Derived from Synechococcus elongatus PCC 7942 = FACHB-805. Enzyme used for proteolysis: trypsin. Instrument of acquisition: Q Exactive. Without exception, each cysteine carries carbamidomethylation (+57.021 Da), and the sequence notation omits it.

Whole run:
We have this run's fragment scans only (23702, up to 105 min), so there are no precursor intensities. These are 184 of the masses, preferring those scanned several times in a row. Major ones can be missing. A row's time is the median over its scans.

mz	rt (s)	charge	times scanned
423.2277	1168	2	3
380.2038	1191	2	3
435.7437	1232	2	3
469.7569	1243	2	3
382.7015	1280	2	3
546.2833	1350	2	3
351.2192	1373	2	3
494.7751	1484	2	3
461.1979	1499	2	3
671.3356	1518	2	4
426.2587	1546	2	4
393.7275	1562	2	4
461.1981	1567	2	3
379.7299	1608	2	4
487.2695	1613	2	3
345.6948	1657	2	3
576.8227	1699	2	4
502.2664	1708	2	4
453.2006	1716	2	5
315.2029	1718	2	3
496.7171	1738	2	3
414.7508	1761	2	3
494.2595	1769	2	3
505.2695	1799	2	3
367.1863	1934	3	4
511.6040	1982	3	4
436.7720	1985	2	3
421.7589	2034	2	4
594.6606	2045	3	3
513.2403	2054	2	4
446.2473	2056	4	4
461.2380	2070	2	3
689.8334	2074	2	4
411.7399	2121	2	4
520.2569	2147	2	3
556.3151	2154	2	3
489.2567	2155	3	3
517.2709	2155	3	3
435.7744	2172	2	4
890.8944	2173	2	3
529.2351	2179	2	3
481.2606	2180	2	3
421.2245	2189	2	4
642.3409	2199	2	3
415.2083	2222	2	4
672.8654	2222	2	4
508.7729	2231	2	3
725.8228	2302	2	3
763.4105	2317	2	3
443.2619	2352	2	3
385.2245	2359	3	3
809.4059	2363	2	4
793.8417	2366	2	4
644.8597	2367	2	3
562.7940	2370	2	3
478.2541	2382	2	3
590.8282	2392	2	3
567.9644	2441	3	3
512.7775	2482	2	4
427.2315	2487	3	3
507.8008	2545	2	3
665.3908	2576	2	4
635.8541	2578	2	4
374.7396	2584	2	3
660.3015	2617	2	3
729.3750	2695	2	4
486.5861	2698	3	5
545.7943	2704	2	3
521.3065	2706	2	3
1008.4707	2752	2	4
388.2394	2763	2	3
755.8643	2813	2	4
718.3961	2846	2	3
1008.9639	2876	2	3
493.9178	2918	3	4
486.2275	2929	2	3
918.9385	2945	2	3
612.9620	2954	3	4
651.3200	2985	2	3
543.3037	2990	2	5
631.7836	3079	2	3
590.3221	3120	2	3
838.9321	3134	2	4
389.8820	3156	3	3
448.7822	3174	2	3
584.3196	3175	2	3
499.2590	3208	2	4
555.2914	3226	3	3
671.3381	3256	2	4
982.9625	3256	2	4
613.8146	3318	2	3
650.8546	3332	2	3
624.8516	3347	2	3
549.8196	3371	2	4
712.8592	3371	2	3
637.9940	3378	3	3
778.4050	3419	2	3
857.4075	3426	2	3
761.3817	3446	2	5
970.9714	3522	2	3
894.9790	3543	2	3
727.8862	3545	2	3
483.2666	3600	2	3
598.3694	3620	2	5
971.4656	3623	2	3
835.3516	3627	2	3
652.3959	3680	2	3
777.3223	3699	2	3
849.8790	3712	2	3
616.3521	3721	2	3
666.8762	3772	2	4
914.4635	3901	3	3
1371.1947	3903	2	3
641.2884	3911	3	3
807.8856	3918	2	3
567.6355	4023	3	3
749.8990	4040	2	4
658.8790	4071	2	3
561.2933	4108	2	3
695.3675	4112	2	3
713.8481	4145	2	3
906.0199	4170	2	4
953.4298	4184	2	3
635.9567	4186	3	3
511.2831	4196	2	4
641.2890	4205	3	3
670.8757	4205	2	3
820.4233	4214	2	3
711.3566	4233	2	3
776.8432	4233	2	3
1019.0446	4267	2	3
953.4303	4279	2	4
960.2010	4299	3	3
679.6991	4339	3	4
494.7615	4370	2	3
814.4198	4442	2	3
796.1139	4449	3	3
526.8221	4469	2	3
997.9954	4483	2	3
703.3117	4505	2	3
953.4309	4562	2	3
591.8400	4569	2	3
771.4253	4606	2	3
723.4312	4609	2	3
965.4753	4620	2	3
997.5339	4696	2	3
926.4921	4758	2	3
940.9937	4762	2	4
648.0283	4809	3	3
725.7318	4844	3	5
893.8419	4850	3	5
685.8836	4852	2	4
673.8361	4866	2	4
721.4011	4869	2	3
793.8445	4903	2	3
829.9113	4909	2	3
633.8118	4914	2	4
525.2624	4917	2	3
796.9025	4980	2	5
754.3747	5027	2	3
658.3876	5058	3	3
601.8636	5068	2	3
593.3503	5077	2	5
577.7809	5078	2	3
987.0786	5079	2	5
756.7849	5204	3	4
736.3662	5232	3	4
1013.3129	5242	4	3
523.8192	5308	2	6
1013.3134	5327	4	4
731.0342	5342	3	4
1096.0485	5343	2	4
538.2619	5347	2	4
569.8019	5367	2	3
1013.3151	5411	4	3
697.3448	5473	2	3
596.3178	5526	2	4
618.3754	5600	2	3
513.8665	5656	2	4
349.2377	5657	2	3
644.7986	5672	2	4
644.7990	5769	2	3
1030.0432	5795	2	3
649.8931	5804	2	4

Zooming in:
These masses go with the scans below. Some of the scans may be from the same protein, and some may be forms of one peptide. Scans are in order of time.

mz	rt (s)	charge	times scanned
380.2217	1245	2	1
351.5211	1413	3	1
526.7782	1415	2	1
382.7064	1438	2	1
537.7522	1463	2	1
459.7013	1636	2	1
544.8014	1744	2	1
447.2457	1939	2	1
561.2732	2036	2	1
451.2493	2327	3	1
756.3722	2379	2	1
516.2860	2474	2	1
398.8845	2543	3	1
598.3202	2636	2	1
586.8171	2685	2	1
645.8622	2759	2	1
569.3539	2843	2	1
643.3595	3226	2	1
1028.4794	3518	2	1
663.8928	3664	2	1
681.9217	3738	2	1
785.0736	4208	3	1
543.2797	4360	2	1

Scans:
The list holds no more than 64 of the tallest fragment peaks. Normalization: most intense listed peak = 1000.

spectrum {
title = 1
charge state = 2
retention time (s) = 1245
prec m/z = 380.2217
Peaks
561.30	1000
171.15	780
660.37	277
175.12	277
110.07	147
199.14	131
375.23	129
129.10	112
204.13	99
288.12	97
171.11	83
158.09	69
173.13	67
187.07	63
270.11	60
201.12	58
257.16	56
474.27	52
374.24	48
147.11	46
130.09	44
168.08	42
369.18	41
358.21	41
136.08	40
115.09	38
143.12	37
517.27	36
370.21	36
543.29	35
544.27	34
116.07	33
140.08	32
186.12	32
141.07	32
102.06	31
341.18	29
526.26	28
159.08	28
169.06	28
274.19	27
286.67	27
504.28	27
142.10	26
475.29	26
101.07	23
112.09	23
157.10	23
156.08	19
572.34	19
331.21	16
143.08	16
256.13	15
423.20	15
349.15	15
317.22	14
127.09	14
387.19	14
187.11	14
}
Candidates:
1) VVGETVR, 99%
From: Uncharacterized protein (Synpcc7942_0130, Q31S07)
Interpreted peaks:
561.30 → y5
171.15 → a2
660.37 → y6
175.12 → y1
199.14 → b2
375.23 → y3
129.10 → int(VG-CO)
288.12 → int(GET)
158.09 → y1-NH3
173.13 → int(TV-CO)
187.07 → int(GE)
270.11 → int(GET-H2O)
201.12 → int(TV)
257.16 → y2-NH3
358.21 → y3-NH3
543.29 → y5-H2O
544.27 → y5-NH3
102.06 → imm E
159.08 → int(GE-CO)
169.06 → int(GE-H2O)
274.19 → y2
504.28 → y4
112.09 → imm R-NH3
157.10 → int(VG)
387.19 → int(VGET)

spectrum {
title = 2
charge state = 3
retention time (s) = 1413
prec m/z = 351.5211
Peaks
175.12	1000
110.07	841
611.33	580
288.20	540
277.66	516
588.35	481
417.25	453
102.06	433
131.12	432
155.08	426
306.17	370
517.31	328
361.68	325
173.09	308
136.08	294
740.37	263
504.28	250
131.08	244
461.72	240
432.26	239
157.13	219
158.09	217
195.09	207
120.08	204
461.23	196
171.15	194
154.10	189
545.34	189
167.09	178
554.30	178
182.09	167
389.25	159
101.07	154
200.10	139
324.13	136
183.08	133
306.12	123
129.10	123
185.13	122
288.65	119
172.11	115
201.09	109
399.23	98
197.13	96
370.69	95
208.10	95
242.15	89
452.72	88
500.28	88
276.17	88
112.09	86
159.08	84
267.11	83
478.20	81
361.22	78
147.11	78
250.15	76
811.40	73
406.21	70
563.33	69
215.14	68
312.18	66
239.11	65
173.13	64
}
Candidates:
1) LQAEGHELR, 99%
From: Cell division inhibitor (SEA0049, Q8GIS3)
Interpreted peaks:
175.12 → y1
110.07 → imm H
611.33 → y5
288.20 → y2
277.66 → y4²⁺
417.25 → y3
102.06 → imm E
306.17 → y5²⁺
361.68 → y6-H2O²⁺
173.09 → int(AE-CO)
740.37 → y6
461.72 → y8-NH3²⁺
158.09 → y1-NH3
195.09 → int(GH)
461.23 → y8-H2O²⁺
167.09 → int(GH-CO)
554.30 → y4
101.07 → imm Q
200.10 → int(QA)
324.13 → int(EGH)
183.08 → int(AE-H2O)
306.12 → int(EGH-H2O)
172.11 → int(QA-CO)
201.09 → int(AE)
399.23 → y3-H2O
370.69 → y6²⁺
242.15 → b2
112.09 → imm R-NH3
267.11 → int(HE)
811.40 → y7
406.21 → y7²⁺
239.11 → int(HE-CO)

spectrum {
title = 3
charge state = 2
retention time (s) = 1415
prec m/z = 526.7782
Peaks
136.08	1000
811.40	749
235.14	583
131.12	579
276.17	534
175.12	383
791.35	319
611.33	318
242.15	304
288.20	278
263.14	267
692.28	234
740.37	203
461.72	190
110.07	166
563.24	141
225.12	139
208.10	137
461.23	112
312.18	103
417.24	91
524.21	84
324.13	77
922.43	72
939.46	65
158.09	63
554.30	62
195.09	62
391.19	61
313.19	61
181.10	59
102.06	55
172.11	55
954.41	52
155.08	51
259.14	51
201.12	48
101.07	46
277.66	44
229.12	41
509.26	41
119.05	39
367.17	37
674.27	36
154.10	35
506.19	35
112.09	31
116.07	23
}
Same neutral mass as scan 2, at another charge and at about the same time. Shared peaks include scan 2's y1, y2, y3, y4, y4²⁺, y5, y6 and y7.
Candidates:
1) LQAEGHELR, 99%
From: Cell division inhibitor (SEA0049, Q8GIS3)
Interpreted peaks:
811.40 → y7
175.12 → y1
611.33 → y5
242.15 → b2
288.20 → y2
740.37 → y6
461.72 → y8-NH3²⁺
110.07 → imm H
225.12 → b2-NH3
461.23 → y8-H2O²⁺
417.24 → y3
324.13 → int(EGH)
922.43 → y8-NH3
939.46 → y8
158.09 → y1-NH3
554.30 → y4
195.09 → int(GH)
313.19 → b3
102.06 → imm E
101.07 → imm Q
277.66 → y4²⁺
112.09 → imm R-NH3
Further peaks fit a co-eluting peptide: VYVEGDDTR, 2+, precursor 527.25. Ions: b2 263.14, y2 276.17, y3 391.19, y5 563.24, y6 692.28, y7 791.35, y8 954.41

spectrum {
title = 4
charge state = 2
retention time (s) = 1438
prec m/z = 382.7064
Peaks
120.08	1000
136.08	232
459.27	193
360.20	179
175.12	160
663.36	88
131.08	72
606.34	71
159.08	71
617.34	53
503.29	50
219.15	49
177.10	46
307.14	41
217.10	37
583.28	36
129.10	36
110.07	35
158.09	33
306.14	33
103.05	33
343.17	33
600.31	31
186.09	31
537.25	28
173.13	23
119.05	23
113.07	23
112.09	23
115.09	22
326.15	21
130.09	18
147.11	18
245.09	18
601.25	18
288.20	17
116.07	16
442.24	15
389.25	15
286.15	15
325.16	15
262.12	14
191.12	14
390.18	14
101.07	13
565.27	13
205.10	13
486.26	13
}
Candidates:
1) TGFVGQR, 98%
From: Cell division inhibitor (SEA0049, Q8GIS3)
Interpreted peaks:
120.08 → imm F
459.27 → y4
360.20 → y3
175.12 → y1
663.36 → y6
131.08 → a2
606.34 → y5
159.08 → b2
177.10 → int(GF-CO)
158.09 → y1-NH3
306.14 → b3
343.17 → y3-NH3
186.09 → int(GQ)
112.09 → imm R-NH3
442.24 → y4-NH3
286.15 → y2-NH3
101.07 → imm Q
205.10 → int(GF)

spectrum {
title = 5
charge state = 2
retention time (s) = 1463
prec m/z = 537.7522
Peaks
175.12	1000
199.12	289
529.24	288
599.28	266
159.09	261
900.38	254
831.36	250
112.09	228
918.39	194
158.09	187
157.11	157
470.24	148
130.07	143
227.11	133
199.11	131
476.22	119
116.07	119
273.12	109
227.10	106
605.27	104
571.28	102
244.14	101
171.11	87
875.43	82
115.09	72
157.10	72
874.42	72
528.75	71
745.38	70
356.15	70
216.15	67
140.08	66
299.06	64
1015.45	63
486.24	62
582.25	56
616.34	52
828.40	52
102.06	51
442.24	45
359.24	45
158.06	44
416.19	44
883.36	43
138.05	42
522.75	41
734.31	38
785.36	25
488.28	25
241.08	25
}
Candidates:
1) RSPEEWDR, 99%
From: Photosystem II reaction center Psb28 protein (psb28, Q31ML0)
Interpreted peaks:
175.12 → y1
529.24 → parent-NH3²⁺
599.28 → b5
159.09 → imm W
900.38 → b7
831.36 → y6
112.09 → imm R-NH3
918.39 → y7
158.09 → y1-NH3
157.11 → y1-H2O
470.24 → b4
227.11 → b2-NH3
199.11 → int(PE-CO)
476.22 → y3
273.12 → y2-NH3
227.10 → int(PE)
605.27 → y4
571.28 → a5
244.14 → b2
528.75 → parent-H2O²⁺
356.15 → int(PEE)
216.15 → a2
582.25 → b5-NH3
102.06 → imm E
442.24 → a4
416.19 → y6²⁺
883.36 → b7-NH3
734.31 → y5
785.36 → b6

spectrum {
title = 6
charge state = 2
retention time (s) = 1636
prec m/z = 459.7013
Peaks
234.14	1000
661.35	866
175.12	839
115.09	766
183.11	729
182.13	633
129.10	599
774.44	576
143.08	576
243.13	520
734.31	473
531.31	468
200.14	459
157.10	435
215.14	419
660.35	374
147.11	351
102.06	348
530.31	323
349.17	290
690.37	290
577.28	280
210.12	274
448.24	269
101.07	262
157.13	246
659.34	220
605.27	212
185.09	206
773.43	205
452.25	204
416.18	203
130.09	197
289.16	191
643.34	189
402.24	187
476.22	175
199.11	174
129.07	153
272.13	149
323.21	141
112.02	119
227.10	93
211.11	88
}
Compared with scan 5, the neutral mass is about 156.10 Da lighter. Shared peaks include that scan's y1, y3, y4, y5 and y6²⁺.
Candidates:
1) SPEEWDR, 90%
From: Photosystem II reaction center Psb28 protein (psb28, Q31ML0)
Interpreted peaks:
175.12 → y1
734.31 → y5
157.10 → a2
102.06 → imm E
605.27 → y4
185.09 → b2
416.18 → y6²⁺
476.22 → y3
272.13 → y2-H2O

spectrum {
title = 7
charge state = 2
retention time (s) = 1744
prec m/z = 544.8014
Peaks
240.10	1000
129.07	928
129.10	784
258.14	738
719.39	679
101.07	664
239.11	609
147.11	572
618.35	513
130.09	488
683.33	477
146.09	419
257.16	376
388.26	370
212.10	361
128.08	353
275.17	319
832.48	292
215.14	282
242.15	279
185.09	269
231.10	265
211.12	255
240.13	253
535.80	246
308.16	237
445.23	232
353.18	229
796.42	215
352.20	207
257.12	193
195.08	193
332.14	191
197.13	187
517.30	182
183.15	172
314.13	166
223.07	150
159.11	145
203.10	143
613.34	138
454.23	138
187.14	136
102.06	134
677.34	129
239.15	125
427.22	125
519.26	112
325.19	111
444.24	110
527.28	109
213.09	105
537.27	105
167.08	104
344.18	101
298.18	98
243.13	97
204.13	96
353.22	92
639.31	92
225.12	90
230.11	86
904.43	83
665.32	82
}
Candidates:
1) QQLTTELQK, 99%
From: Uncharacterized protein (Synpcc7942_0130, Q31S07)
Interpreted peaks:
240.10 → b2-NH3
129.10 → y1-H2O
258.14 → y2-NH3
719.39 → y6
101.07 → a1
239.11 → b2-H2O
147.11 → y1
618.35 → y5
130.09 → y1-NH3
683.33 → b6-H2O
257.16 → y2-H2O
388.26 → y3
275.17 → y2
832.48 → y7
215.14 → int(LT)
242.15 → int(QL)
185.09 → int(TT-H2O)
231.10 → int(TE)
535.80 → parent-H2O²⁺
445.23 → int(LTTE)
353.18 → b3-NH3
796.42 → b7-H2O
352.20 → b3-H2O
257.12 → b2
332.14 → int(TTE)
197.13 → int(LT-H2O)
517.30 → y4
314.13 → int(TTE-H2O)
203.10 → int(TT)
454.23 → b4-NH3
187.14 → int(LT-CO)
102.06 → imm E
444.24 → int(QLTT)
213.09 → int(TE-H2O)
344.18 → int(TEL)
243.13 → int(EL)
225.12 → int(EL-H2O)

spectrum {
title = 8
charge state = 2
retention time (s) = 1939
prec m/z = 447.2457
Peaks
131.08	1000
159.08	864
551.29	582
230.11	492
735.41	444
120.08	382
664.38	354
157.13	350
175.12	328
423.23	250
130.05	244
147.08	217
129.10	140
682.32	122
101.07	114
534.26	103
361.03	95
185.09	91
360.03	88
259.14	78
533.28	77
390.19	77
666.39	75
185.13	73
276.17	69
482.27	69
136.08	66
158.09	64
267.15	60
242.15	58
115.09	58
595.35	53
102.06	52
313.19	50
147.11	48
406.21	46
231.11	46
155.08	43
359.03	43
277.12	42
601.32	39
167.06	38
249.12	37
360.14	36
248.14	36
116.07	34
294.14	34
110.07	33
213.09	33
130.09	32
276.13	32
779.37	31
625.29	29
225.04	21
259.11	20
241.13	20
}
Candidates:
1) SAAIQFTR, 99%
From: Photosystem II reaction center Psb28 protein (psb28, Q31ML0)
Interpreted peaks:
131.08 → a2
159.08 → b2
551.29 → y4
230.11 → b3
735.41 → y6
120.08 → imm F
664.38 → y5
157.13 → int(AI-CO)
175.12 → y1
423.23 → y3
101.07 → imm Q
534.26 → y4-NH3
259.14 → y2-NH3
533.28 → y4-H2O
185.13 → int(AI)
276.17 → y2
158.09 → y1-NH3
267.15 → y4-H2O²⁺
242.15 → int(IQ)
313.19 → int(AIQ)
406.21 → y3-NH3
231.11 → int(FT-H2O)
249.12 → int(FT)
248.14 → int(QF-CO)
276.13 → int(QF)

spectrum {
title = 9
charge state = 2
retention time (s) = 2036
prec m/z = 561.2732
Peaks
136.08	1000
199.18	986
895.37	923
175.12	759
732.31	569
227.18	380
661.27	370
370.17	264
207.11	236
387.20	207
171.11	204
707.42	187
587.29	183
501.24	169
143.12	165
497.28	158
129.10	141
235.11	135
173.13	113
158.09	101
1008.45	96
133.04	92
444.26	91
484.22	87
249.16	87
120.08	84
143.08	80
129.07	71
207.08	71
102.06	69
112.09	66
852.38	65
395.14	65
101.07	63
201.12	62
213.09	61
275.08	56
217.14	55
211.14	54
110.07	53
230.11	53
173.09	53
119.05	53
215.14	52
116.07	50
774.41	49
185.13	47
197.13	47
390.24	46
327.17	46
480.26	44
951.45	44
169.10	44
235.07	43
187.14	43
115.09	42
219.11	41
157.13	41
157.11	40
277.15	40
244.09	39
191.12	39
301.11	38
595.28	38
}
Candidates:
1) LLYACNPDR, 99%
From: Uncharacterized protein (Synpcc7942_0130, Q31S07)
Interpreted peaks:
136.08 → imm Y
199.18 → a2
895.37 → y7
175.12 → y1
732.31 → y6
227.18 → b2
661.27 → y5
370.17 → y3-NH3
207.11 → int(YA-CO)
387.20 → y3
501.24 → y4
235.11 → int(YA)
158.09 → y1-NH3
1008.45 → y8
133.04 → imm C(cam)
484.22 → y4-NH3
249.16 → int(LY-CO)
112.09 → imm R-NH3
395.14 → int(YAC)
213.09 → int(PD)
275.08 → int(CN)
390.24 → b3
157.11 → y1-H2O
277.15 → int(LY)

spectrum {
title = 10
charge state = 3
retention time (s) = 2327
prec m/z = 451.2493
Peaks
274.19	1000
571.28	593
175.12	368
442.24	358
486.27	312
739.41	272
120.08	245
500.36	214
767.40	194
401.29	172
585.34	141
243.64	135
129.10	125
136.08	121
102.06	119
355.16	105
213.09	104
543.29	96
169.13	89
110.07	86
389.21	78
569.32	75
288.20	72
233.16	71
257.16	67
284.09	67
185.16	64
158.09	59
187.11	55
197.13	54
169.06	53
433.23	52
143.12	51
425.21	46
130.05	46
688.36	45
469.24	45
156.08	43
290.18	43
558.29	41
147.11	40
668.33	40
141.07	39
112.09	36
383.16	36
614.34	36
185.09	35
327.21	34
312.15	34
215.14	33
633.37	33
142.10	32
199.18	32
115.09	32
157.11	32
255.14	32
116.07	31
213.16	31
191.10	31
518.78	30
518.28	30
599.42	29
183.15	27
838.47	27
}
Candidates:
1) RGIDEPVVPDVR, 99%
From: Photosystem II reaction center Psb28 protein (psb28, Q31ML0)
Interpreted peaks:
274.19 → y2
571.28 → b5
175.12 → y1
442.24 → b4
486.27 → y4
739.41 → a7
767.40 → b7
585.34 → y5
243.64 → y4²⁺
102.06 → imm E
213.09 → int(PD)
543.29 → a5
169.13 → int(PV-CO)
389.21 → y3
257.16 → y2-NH3
158.09 → y1-NH3
197.13 → int(PV)
425.21 → b4-NH3
469.24 → y4-NH3
668.33 → b6
112.09 → imm R-NH3
185.09 → int(PD-CO)
327.21 → b3
312.15 → int(VPD)
157.11 → y1-H2O

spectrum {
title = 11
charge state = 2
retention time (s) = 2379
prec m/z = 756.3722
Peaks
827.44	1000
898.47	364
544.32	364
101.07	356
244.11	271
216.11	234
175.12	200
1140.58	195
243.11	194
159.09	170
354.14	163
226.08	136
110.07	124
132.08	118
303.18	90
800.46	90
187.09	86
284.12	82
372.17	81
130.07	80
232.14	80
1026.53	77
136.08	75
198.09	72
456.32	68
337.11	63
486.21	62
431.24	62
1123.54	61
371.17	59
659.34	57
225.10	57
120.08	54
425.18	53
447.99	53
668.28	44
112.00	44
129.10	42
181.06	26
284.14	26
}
Candidates:
1) GWQNQAPADLQAGR, 99%
From: Uncharacterized protein (Synpcc7942_2002, Q31LN7)
Interpreted peaks:
827.44 → y8
898.47 → y9
544.32 → y5
101.07 → imm Q
244.11 → b2
216.11 → a2
175.12 → y1
1140.58 → y11
243.11 → int(QN)
159.09 → imm W
303.18 → y3
284.12 → int(PAD)
372.17 → b3
232.14 → y2
1026.53 → y10
486.21 → b4
431.24 → y4
1123.54 → y11-NH3
371.17 → int(QNQ)
659.34 → y6
668.28 → b6-NH3

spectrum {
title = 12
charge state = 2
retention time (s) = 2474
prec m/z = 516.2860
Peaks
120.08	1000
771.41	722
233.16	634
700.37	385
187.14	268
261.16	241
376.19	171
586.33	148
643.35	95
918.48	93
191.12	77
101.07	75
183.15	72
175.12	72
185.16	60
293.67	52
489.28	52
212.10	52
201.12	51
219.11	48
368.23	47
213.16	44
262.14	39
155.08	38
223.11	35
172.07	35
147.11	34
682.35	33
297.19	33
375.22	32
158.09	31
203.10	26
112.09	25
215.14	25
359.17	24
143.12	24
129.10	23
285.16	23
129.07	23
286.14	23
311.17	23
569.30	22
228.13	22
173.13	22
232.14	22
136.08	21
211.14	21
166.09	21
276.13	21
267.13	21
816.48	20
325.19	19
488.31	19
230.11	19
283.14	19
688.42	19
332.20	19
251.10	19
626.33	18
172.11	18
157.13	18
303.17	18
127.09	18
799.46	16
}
Candidates:
1) LFAGGPIGSGR, 99%
From: Cell division inhibitor (SEA0049, Q8GIS3)
Interpreted peaks:
120.08 → imm F
771.41 → y9
233.16 → a2
700.37 → y8
261.16 → b2
376.19 → y4
586.33 → y6
643.35 → y7
918.48 → y10
191.12 → int(FA-CO)
101.07 → int(AG-CO)
183.15 → int(PI-CO)
175.12 → y1
293.67 → y6²⁺
489.28 → y5
212.10 → int(GGP)
219.11 → int(FA)
155.08 → int(GP)
158.09 → y1-NH3
112.09 → imm R-NH3
359.17 → y4-NH3
285.16 → y6-NH3²⁺
129.07 → int(AG)
569.30 → y6-NH3
232.14 → y2
211.14 → int(PI)
276.13 → int(FAG)
325.19 → int(GGPI)
283.14 → int(AGGP)
332.20 → b3
626.33 → y7-NH3
127.09 → int(GP-CO)

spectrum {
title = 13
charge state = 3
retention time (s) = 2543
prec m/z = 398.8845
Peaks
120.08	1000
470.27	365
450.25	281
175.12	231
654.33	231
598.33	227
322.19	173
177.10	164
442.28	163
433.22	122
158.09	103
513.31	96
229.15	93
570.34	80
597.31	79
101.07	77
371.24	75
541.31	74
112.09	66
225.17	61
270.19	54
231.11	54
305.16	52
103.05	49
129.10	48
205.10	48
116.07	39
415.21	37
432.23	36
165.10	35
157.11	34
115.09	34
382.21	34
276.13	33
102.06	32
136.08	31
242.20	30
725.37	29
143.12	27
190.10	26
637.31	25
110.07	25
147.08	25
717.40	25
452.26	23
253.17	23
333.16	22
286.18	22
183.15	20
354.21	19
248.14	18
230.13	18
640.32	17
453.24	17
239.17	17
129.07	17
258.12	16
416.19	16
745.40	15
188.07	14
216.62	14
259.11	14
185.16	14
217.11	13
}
Candidates:
1) RLEAAGFQFR, 99%
From: Cell division inhibitor (SEA0049, Q8GIS3)
Interpreted peaks:
120.08 → imm F
470.27 → b4
450.25 → y3
175.12 → y1
654.33 → y5
598.33 → b6
322.19 → y2
177.10 → int(GF-CO)
442.28 → a4
433.22 → y3-NH3
158.09 → y1-NH3
513.31 → a5
570.34 → a6
597.31 → y4
101.07 → imm Q
371.24 → a3
541.31 → b5
112.09 → imm R-NH3
270.19 → b2
305.16 → y2-NH3
205.10 → int(GF)
432.23 → y3-H2O
157.11 → y1-H2O
382.21 → b3-NH3
276.13 → int(FQ)
102.06 → imm E
242.20 → a2
725.37 → y6
637.31 → y5-NH3
717.40 → a7
452.26 → b4-H2O
253.17 → b2-NH3
333.16 → int(GFQ)
248.14 → int(FQ-CO)
453.24 → b4-NH3
129.07 → int(AG)
745.40 → b7
217.11 → y3-NH3²⁺

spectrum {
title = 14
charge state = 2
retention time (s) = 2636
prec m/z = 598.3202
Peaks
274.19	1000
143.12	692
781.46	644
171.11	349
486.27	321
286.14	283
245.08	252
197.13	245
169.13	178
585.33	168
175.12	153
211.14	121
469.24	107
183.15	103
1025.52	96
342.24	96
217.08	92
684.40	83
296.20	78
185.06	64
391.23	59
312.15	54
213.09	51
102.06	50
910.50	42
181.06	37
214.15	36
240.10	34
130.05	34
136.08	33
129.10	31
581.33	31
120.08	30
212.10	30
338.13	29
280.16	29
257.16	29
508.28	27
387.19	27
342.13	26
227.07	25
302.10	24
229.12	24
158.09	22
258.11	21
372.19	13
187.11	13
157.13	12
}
Compared with scan 10, the neutral mass is about 156.10 Da lighter. Shared peaks include scan 10's y1, y2, y4 and y5. Shifted by that mass: scan 10's b3 to 171.11 (b2 here), b4 to 286.14 (b3 here).
Candidates:
1) GIDEPVVPDVR, 99%
From: Photosystem II reaction center Psb28 protein (psb28, Q31ML0)
Interpreted peaks:
274.19 → y2
143.12 → a2
781.46 → y7
171.11 → b2
486.27 → y4
286.14 → b3
245.08 → int(DE)
197.13 → int(PV)
169.13 → int(PV-CO)
585.33 → y5
175.12 → y1
469.24 → y4-NH3
1025.52 → y9
217.08 → int(DE-CO)
684.40 → y6
296.20 → int(PVV)
391.23 → y7²⁺
312.15 → int(VPD)
213.09 → int(PD)
102.06 → imm E
910.50 → y8
257.16 → y2-NH3
508.28 → int(PVVPD)
342.13 → int(DEP)
227.07 → int(DE-H2O)
229.12 → int(ID)
158.09 → y1-NH3
372.19 → y3-NH3

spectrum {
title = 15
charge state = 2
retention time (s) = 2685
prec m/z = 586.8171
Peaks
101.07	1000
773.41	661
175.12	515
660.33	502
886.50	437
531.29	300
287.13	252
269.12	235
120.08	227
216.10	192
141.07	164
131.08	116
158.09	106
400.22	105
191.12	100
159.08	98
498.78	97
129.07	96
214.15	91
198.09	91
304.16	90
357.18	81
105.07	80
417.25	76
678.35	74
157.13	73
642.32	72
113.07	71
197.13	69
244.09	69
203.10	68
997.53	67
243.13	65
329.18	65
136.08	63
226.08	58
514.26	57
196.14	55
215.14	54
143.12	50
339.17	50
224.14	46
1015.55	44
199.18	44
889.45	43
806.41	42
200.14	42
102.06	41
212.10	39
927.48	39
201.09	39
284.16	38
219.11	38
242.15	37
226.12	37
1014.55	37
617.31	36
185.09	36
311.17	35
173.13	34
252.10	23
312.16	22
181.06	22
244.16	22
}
Candidates:
1) ASQLLENLER, 99%
From: Uncharacterized protein (Synpcc7942_0130, Q31S07)
Interpreted peaks:
101.07 → imm Q
773.41 → y6
175.12 → y1
660.33 → y5
886.50 → y7
531.29 → y4
287.13 → b3
269.12 → b3-H2O
216.10 → int(SQ)
141.07 → b2-H2O
131.08 → a2
158.09 → y1-NH3
400.22 → b4
159.08 → b2
498.78 → y8-H2O²⁺
214.15 → int(QL-CO)
198.09 → int(SQ-H2O)
304.16 → y2
357.18 → int(LEN)
417.25 → y3
642.32 → y5-H2O
244.09 → int(EN)
997.53 → y8-NH3
243.13 → int(LE)
329.18 → int(SQL)
226.08 → int(EN-H2O)
514.26 → y4-NH3
215.14 → int(LE-CO)
339.17 → int(LEN-H2O)
1015.55 → y8 M+1
102.06 → imm E
242.15 → int(QL)
1014.55 → y8
311.17 → int(SQL-H2O)

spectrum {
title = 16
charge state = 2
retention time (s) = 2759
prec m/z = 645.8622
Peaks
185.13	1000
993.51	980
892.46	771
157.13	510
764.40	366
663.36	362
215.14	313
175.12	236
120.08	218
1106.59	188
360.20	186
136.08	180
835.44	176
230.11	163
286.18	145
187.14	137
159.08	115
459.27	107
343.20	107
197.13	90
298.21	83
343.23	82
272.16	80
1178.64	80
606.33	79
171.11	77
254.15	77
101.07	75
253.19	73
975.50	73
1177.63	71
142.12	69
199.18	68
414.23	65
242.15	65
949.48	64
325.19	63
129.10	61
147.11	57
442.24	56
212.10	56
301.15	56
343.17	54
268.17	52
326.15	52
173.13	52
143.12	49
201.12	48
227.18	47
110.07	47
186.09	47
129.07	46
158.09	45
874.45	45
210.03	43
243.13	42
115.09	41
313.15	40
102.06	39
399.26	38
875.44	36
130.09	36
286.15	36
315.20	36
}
Against scan 4, this peptide measures about 526.31 Da heavier. The peaks in common include scan 4's y1, y3, y4, y5 and y6.
Candidates:
1) IAITGATGFVGQR, 99%
From: Cell division inhibitor (SEA0049, Q8GIS3)
Interpreted peaks:
185.13 → b2
993.51 → y10
892.46 → y9
157.13 → a2
764.40 → y7
663.36 → y6
215.14 → int(IT)
175.12 → y1
120.08 → imm F
1106.59 → y11
360.20 → y3
835.44 → y8
230.11 → int(TGA)
286.18 → int(AIT)
187.14 → int(IT-CO)
159.08 → int(TG)
459.27 → y4
343.20 → int(AITG)
197.13 → int(IT-H2O)
298.21 → b3
272.16 → int(ITG)
1178.64 → y12 M+1
606.33 → y5
254.15 → int(ITG-H2O)
101.07 → imm Q
975.50 → y10-H2O
1177.63 → y12
442.24 → y4-NH3
212.10 → int(TGA-H2O)
343.17 → y3-NH3
268.17 → int(AIT-H2O)
186.09 → int(GQ)
129.07 → int(GA)
158.09 → y1-NH3
874.45 → y9-H2O
399.26 → b4
875.44 → y9-NH3
286.15 → y2-NH3

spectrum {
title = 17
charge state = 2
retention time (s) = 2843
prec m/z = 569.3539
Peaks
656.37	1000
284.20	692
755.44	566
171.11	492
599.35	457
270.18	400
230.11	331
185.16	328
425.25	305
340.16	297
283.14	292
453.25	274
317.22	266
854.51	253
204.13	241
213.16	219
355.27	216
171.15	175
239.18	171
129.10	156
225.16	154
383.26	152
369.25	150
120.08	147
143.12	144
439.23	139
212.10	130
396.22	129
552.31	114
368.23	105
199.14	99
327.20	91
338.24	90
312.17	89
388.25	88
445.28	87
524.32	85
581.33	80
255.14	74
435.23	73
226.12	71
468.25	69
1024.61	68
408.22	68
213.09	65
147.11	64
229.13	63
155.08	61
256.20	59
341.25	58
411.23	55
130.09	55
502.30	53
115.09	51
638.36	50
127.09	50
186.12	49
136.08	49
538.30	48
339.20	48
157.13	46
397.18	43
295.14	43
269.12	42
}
Candidates:
1) IGIVVGPGGAIGK, 99%
From: Cell division inhibitor (SEA0049, Q8GIS3)
Interpreted peaks:
656.37 → y8
284.20 → b3
755.44 → y9
171.11 → b2
599.35 → y7
270.18 → int(GIV)
185.16 → int(IV-CO)
283.14 → int(PGGA)
453.25 → int(PGGAIG)
317.22 → y3
854.51 → y10
204.13 → y2
213.16 → int(IV)
355.27 → a4
171.15 → int(VV-CO)
129.10 → y1-H2O
383.26 → b4
369.25 → int(GIVV)
143.12 → a2
212.10 → int(GPG)
396.22 → int(PGGAI)
199.14 → int(VV)
388.25 → y4
445.28 → y5
1024.61 → y12
147.11 → y1
155.08 → int(GP)
256.20 → a3
130.09 → y1-NH3
502.30 → y6
127.09 → int(GP-CO)
186.12 → y2-H2O
269.12 → int(GPGG)

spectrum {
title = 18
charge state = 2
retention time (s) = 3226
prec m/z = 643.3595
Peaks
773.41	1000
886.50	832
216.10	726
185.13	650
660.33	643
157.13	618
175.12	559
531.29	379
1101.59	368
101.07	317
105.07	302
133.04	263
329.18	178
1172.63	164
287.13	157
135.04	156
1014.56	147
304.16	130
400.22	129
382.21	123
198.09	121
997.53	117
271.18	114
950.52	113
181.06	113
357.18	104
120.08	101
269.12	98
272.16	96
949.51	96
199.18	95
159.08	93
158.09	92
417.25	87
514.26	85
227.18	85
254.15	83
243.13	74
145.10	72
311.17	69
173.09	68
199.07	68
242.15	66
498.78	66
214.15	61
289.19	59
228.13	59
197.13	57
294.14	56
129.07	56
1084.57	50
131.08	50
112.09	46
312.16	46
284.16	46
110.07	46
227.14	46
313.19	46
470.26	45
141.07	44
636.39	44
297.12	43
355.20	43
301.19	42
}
Compared with scan 15, this peptide measures about 113.08 Da heavier. Shared peaks include that scan's y1, y2, y3, y4, y5, y6, y7 and y8. Moved by the same mass: that scan's b2 to 272.16 (b3 here), b3 to 400.22 (b4 here).
Candidates:
1) LASQLLENLER, 99%
From: Uncharacterized protein (Synpcc7942_0130, Q31S07)
Interpreted peaks:
773.41 → y6
886.50 → y7
216.10 → int(SQ)
185.13 → b2
660.33 → y5
157.13 → a2
175.12 → y1
531.29 → y4
1101.59 → y9
101.07 → imm Q
329.18 → int(SQL)
1172.63 → y10
287.13 → y2-NH3
1014.56 → y8
304.16 → y2
400.22 → b4
382.21 → b4-H2O
198.09 → int(SQ-H2O)
997.53 → y8-NH3
357.18 → int(LEN)
272.16 → b3
199.18 → int(LL-CO)
159.08 → int(AS)
158.09 → y1-NH3
417.25 → y3
514.26 → y4-NH3
227.18 → int(LL)
254.15 → b3-H2O
243.13 → int(LE)
311.17 → int(SQL-H2O)
242.15 → int(QL)
498.78 → y8-H2O²⁺
214.15 → int(QL-CO)
228.13 → int(NL)
1084.57 → y9-NH3
131.08 → int(AS-CO)
112.09 → imm R-NH3
470.26 → int(LLEN)
141.07 → int(AS-H2O)

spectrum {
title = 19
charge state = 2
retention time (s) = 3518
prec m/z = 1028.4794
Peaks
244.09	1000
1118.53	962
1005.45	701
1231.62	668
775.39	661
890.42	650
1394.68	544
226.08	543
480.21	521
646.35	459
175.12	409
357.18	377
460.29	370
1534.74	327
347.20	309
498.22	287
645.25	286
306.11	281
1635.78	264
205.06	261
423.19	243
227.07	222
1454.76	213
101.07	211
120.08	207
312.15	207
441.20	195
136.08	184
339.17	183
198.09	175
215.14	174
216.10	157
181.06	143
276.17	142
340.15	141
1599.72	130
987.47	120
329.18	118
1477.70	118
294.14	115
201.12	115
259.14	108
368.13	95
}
Candidates:
1) QDITGM[Oxidation]YLLDDEGELATR, 99%
From: Photosystem II reaction center Psb28 protein (psb28, Q31ML0)
Interpreted peaks:
244.09 → b2
1118.53 → y10
1005.45 → y9
1231.62 → y11
775.39 → y7
890.42 → y8
1394.68 → y12
226.08 → b2-H2O
646.35 → y6
175.12 → y1
357.18 → b3
460.29 → y4
1534.74 → y14-CH4SO
347.20 → y3
498.22 → b5-NH3
645.25 → b6-NH3
306.11 → int(TGM[Oxidation])
1635.78 → y15-CH4SO
205.06 → int(GM[Oxidation])
227.07 → b2-NH3
101.07 → a1
441.20 → b4-NH3
136.08 → imm Y
339.17 → b3-H2O
215.14 → int(IT)
216.10 → a2
276.17 → y2
340.15 → b3-NH3
329.18 → a3
259.14 → y2-NH3
368.13 → int(GM[Oxidation]Y)

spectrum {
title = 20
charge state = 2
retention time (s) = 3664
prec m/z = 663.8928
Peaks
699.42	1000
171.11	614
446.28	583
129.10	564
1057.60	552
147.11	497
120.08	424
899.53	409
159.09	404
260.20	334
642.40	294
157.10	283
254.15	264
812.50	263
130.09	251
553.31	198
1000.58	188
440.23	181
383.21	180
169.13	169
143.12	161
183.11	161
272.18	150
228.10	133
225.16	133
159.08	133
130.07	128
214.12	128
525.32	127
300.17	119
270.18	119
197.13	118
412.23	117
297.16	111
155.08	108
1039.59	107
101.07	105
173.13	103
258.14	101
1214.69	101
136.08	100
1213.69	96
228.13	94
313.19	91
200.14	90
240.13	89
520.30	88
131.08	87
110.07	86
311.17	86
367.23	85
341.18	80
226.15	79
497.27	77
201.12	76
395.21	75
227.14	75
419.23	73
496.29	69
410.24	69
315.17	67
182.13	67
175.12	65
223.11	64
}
Candidates:
1) LGVGTSIGPVWLK, 99%
From: Uncharacterized protein (Synpcc7942_0130, Q31S07)
Interpreted peaks:
699.42 → y6
171.11 → b2
446.28 → y3
129.10 → y1-H2O
1057.60 → y10
147.11 → y1
899.53 → y8
159.09 → imm W
260.20 → y2
642.40 → y5
157.10 → int(GV)
254.15 → int(GPV)
812.50 → y7
130.09 → y1-NH3
1000.58 → y9
440.23 → int(GPVW)
383.21 → int(PVW)
169.13 → int(PV-CO)
143.12 → a2
183.11 → int(SI-H2O)
272.18 → int(WL-CO)
159.08 → int(GT)
214.12 → int(GVG)
300.17 → int(WL)
270.18 → b3
197.13 → int(PV)
155.08 → int(GP)
1039.59 → y10-H2O
173.13 → int(SI-CO)
258.14 → int(VGT)
1214.69 → y12 M+1
1213.69 → y12
240.13 → int(VGT-H2O)
520.30 → y10-H2O²⁺
131.08 → int(GT-CO)
367.23 → int(IGPV)
497.27 → b6-H2O
201.12 → int(SI)
496.29 → int(PVWL)
410.24 → b5-H2O
315.17 → int(GVGT)

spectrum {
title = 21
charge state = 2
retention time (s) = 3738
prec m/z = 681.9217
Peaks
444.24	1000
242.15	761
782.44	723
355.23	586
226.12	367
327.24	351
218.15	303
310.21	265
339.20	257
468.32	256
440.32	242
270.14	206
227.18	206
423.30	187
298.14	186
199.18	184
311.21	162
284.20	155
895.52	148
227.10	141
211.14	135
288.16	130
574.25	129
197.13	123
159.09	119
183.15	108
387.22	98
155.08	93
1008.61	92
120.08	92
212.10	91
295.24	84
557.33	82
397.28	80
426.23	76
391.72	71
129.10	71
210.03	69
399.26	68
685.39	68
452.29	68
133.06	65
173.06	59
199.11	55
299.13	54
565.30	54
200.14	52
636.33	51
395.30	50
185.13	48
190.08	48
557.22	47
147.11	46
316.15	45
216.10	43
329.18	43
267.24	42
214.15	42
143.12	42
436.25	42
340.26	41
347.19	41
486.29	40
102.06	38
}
Candidates:
1) AGLILLPGALPEAK, 99%
From: Uncharacterized protein (Synpcc7942_0130, Q31S07)
Interpreted peaks:
444.24 → y4
242.15 → b3
782.44 → y8
355.23 → b4
226.12 → int(PGA)
327.24 → a4
218.15 → y2
339.20 → int(LPGA)
468.32 → b5
440.32 → a5
227.18 → int(LI)
298.14 → int(PEA)
199.18 → int(LI-CO)
284.20 → int(GLI)
895.52 → y9
227.10 → int(PE)
211.14 → int(LP)
183.15 → int(LP-CO)
155.08 → int(PG)
1008.61 → y10
557.33 → y5
397.28 → int(GLIL)
426.23 → y4-H2O
391.72 → y8²⁺
129.10 → y1-H2O
685.39 → y7
199.11 → int(PE-CO)
565.30 → int(PGALPE)
200.14 → y2-H2O
185.13 → int(AL)
147.11 → y1
329.18 → y3-H2O
214.15 → a3
436.25 → int(PGALP)
340.26 → int(LIL)
347.19 → y3
102.06 → imm E

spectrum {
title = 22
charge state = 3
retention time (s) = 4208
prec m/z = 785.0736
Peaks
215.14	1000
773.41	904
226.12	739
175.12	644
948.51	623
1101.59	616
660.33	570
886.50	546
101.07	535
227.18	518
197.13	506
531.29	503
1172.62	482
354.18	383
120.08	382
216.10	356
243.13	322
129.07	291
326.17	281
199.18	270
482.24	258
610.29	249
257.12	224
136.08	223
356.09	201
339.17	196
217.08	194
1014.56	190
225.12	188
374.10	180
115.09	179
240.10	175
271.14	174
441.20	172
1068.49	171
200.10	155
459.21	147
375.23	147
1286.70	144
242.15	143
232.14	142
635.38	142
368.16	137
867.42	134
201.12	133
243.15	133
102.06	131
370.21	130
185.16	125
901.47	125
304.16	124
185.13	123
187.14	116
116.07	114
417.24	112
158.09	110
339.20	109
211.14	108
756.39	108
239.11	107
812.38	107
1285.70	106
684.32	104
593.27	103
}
Relative to scan 18, the neutral mass is about 1067.49 Da heavier. Recurring here: scan 18's y3, y4, y5, y6, y7, y8, y9 and y10.
Candidates:
1) EITDPQQQQLASQLLENLER, 99%
From: Uncharacterized protein (Synpcc7942_0130, Q31S07)
Interpreted peaks:
215.14 → a2
773.41 → y6
226.12 → int(PQ)
175.12 → y1
1101.59 → y9
660.33 → y5
886.50 → y7
101.07 → imm Q
227.18 → int(LL)
531.29 → y4
1172.62 → y10
354.18 → int(PQQ)
216.10 → int(SQ)
243.13 → b2
326.17 → b3-H2O
199.18 → int(LL-CO)
482.24 → int(PQQQ)
610.29 → int(PQQQQ)
257.12 → int(QQ)
217.08 → int(TD)
1014.56 → y8
225.12 → b2-H2O
441.20 → b4-H2O
1068.49 → b9
459.21 → b4
1286.70 → y11 M+1
242.15 → int(QL)
102.06 → a1
370.21 → int(QQL)
304.16 → y2
185.13 → int(LA)
417.24 → y3
158.09 → y1-NH3
756.39 → y6-NH3
812.38 → b7
1285.70 → y11
684.32 → b6

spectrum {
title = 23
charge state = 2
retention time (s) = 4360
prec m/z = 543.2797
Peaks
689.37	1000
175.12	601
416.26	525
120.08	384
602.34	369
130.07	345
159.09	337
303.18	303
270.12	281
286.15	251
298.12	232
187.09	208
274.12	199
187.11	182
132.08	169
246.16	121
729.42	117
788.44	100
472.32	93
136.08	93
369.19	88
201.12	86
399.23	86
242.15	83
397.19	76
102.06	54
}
Candidates:
1) [Gln->pyro-Glu]-QWVSWIQR, 99%
From: Cell division inhibitor (SEA0049, Q8GIS3)
Interpreted peaks:
689.37 → y5
175.12 → y1
416.26 → y3
602.34 → y4
159.09 → imm W
303.18 → y2
270.12 → a2
286.15 → y2-NH3
298.12 → b2
274.12 → int(SW)
187.11 → int(VS)
788.44 → y6
369.19 → a3
399.23 → y3-NH3
242.15 → int(IQ)
397.19 → b3

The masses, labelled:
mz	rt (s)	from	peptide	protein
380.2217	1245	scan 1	VVGETVR	Uncharacterized protein (Q31S07)
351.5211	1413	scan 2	LQAEGHELR	Cell division inhibitor (Q8GIS3)
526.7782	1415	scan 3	LQAEGHELR	Cell division inhibitor (Q8GIS3)
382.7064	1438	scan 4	TGFVGQR	Cell division inhibitor (Q8GIS3)
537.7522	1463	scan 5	RSPEEWDR	psb28
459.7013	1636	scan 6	SPEEWDR	psb28
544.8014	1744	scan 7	QQLTTELQK	Uncharacterized protein (Q31S07)
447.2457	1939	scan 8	SAAIQFTR	psb28
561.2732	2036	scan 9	LLYACNPDR	Uncharacterized protein (Q31S07)
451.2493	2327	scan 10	RGIDEPVVPDVR	psb28
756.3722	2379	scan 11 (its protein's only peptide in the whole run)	GWQNQAPADLQAGR	Uncharacterized protein (Q31LN7) (rests on one peptide)
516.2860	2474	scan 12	LFAGGPIGSGR	Cell division inhibitor (Q8GIS3)
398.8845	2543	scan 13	RLEAAGFQFR	Cell division inhibitor (Q8GIS3)
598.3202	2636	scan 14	GIDEPVVPDVR	psb28
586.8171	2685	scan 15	ASQLLENLER	Uncharacterized protein (Q31S07)
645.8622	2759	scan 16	IAITGATGFVGQR	Cell division inhibitor (Q8GIS3)
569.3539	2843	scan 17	IGIVVGPGGAIGK	Cell division inhibitor (Q8GIS3)
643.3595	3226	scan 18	LASQLLENLER	Uncharacterized protein (Q31S07)
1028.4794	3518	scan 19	QDITGM[Oxidation]YLLDDEGELATR	psb28
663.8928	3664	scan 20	LGVGTSIGPVWLK	Uncharacterized protein (Q31S07)
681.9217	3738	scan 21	AGLILLPGALPEAK	Uncharacterized protein (Q31S07)
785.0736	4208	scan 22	EITDPQQQQLASQLLENLER	Uncharacterized protein (Q31S07)
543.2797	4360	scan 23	[Gln->pyro-Glu]-QWVSWIQR	Cell division inhibitor (Q8GIS3)

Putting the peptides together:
- Scans 1, 7, 9, 15, 18, 20, 21 and 22: 8 peptides of Uncharacterized protein (Synpcc7942_0130, Q31S07). These scans cover residues 50-72, 78-97, 101-113 and 122-137 of its 195 residues.
- Scans 2, 3, 4, 12, 13, 16, 17 and 23: 7 peptides of Cell division inhibitor (SEA0049, Q8GIS3). These scans cover residues 3-15, 20-28, 164-176, 183-201 and 276-285 of its 298 residues.
- Scans 5, 6, 8, 10, 14 and 19: 6 peptides of Photosystem II reaction center Psb28 protein (psb28, Q31ML0). These scans cover residues 2-20, 48-65 and 86-93 of its 112 residues.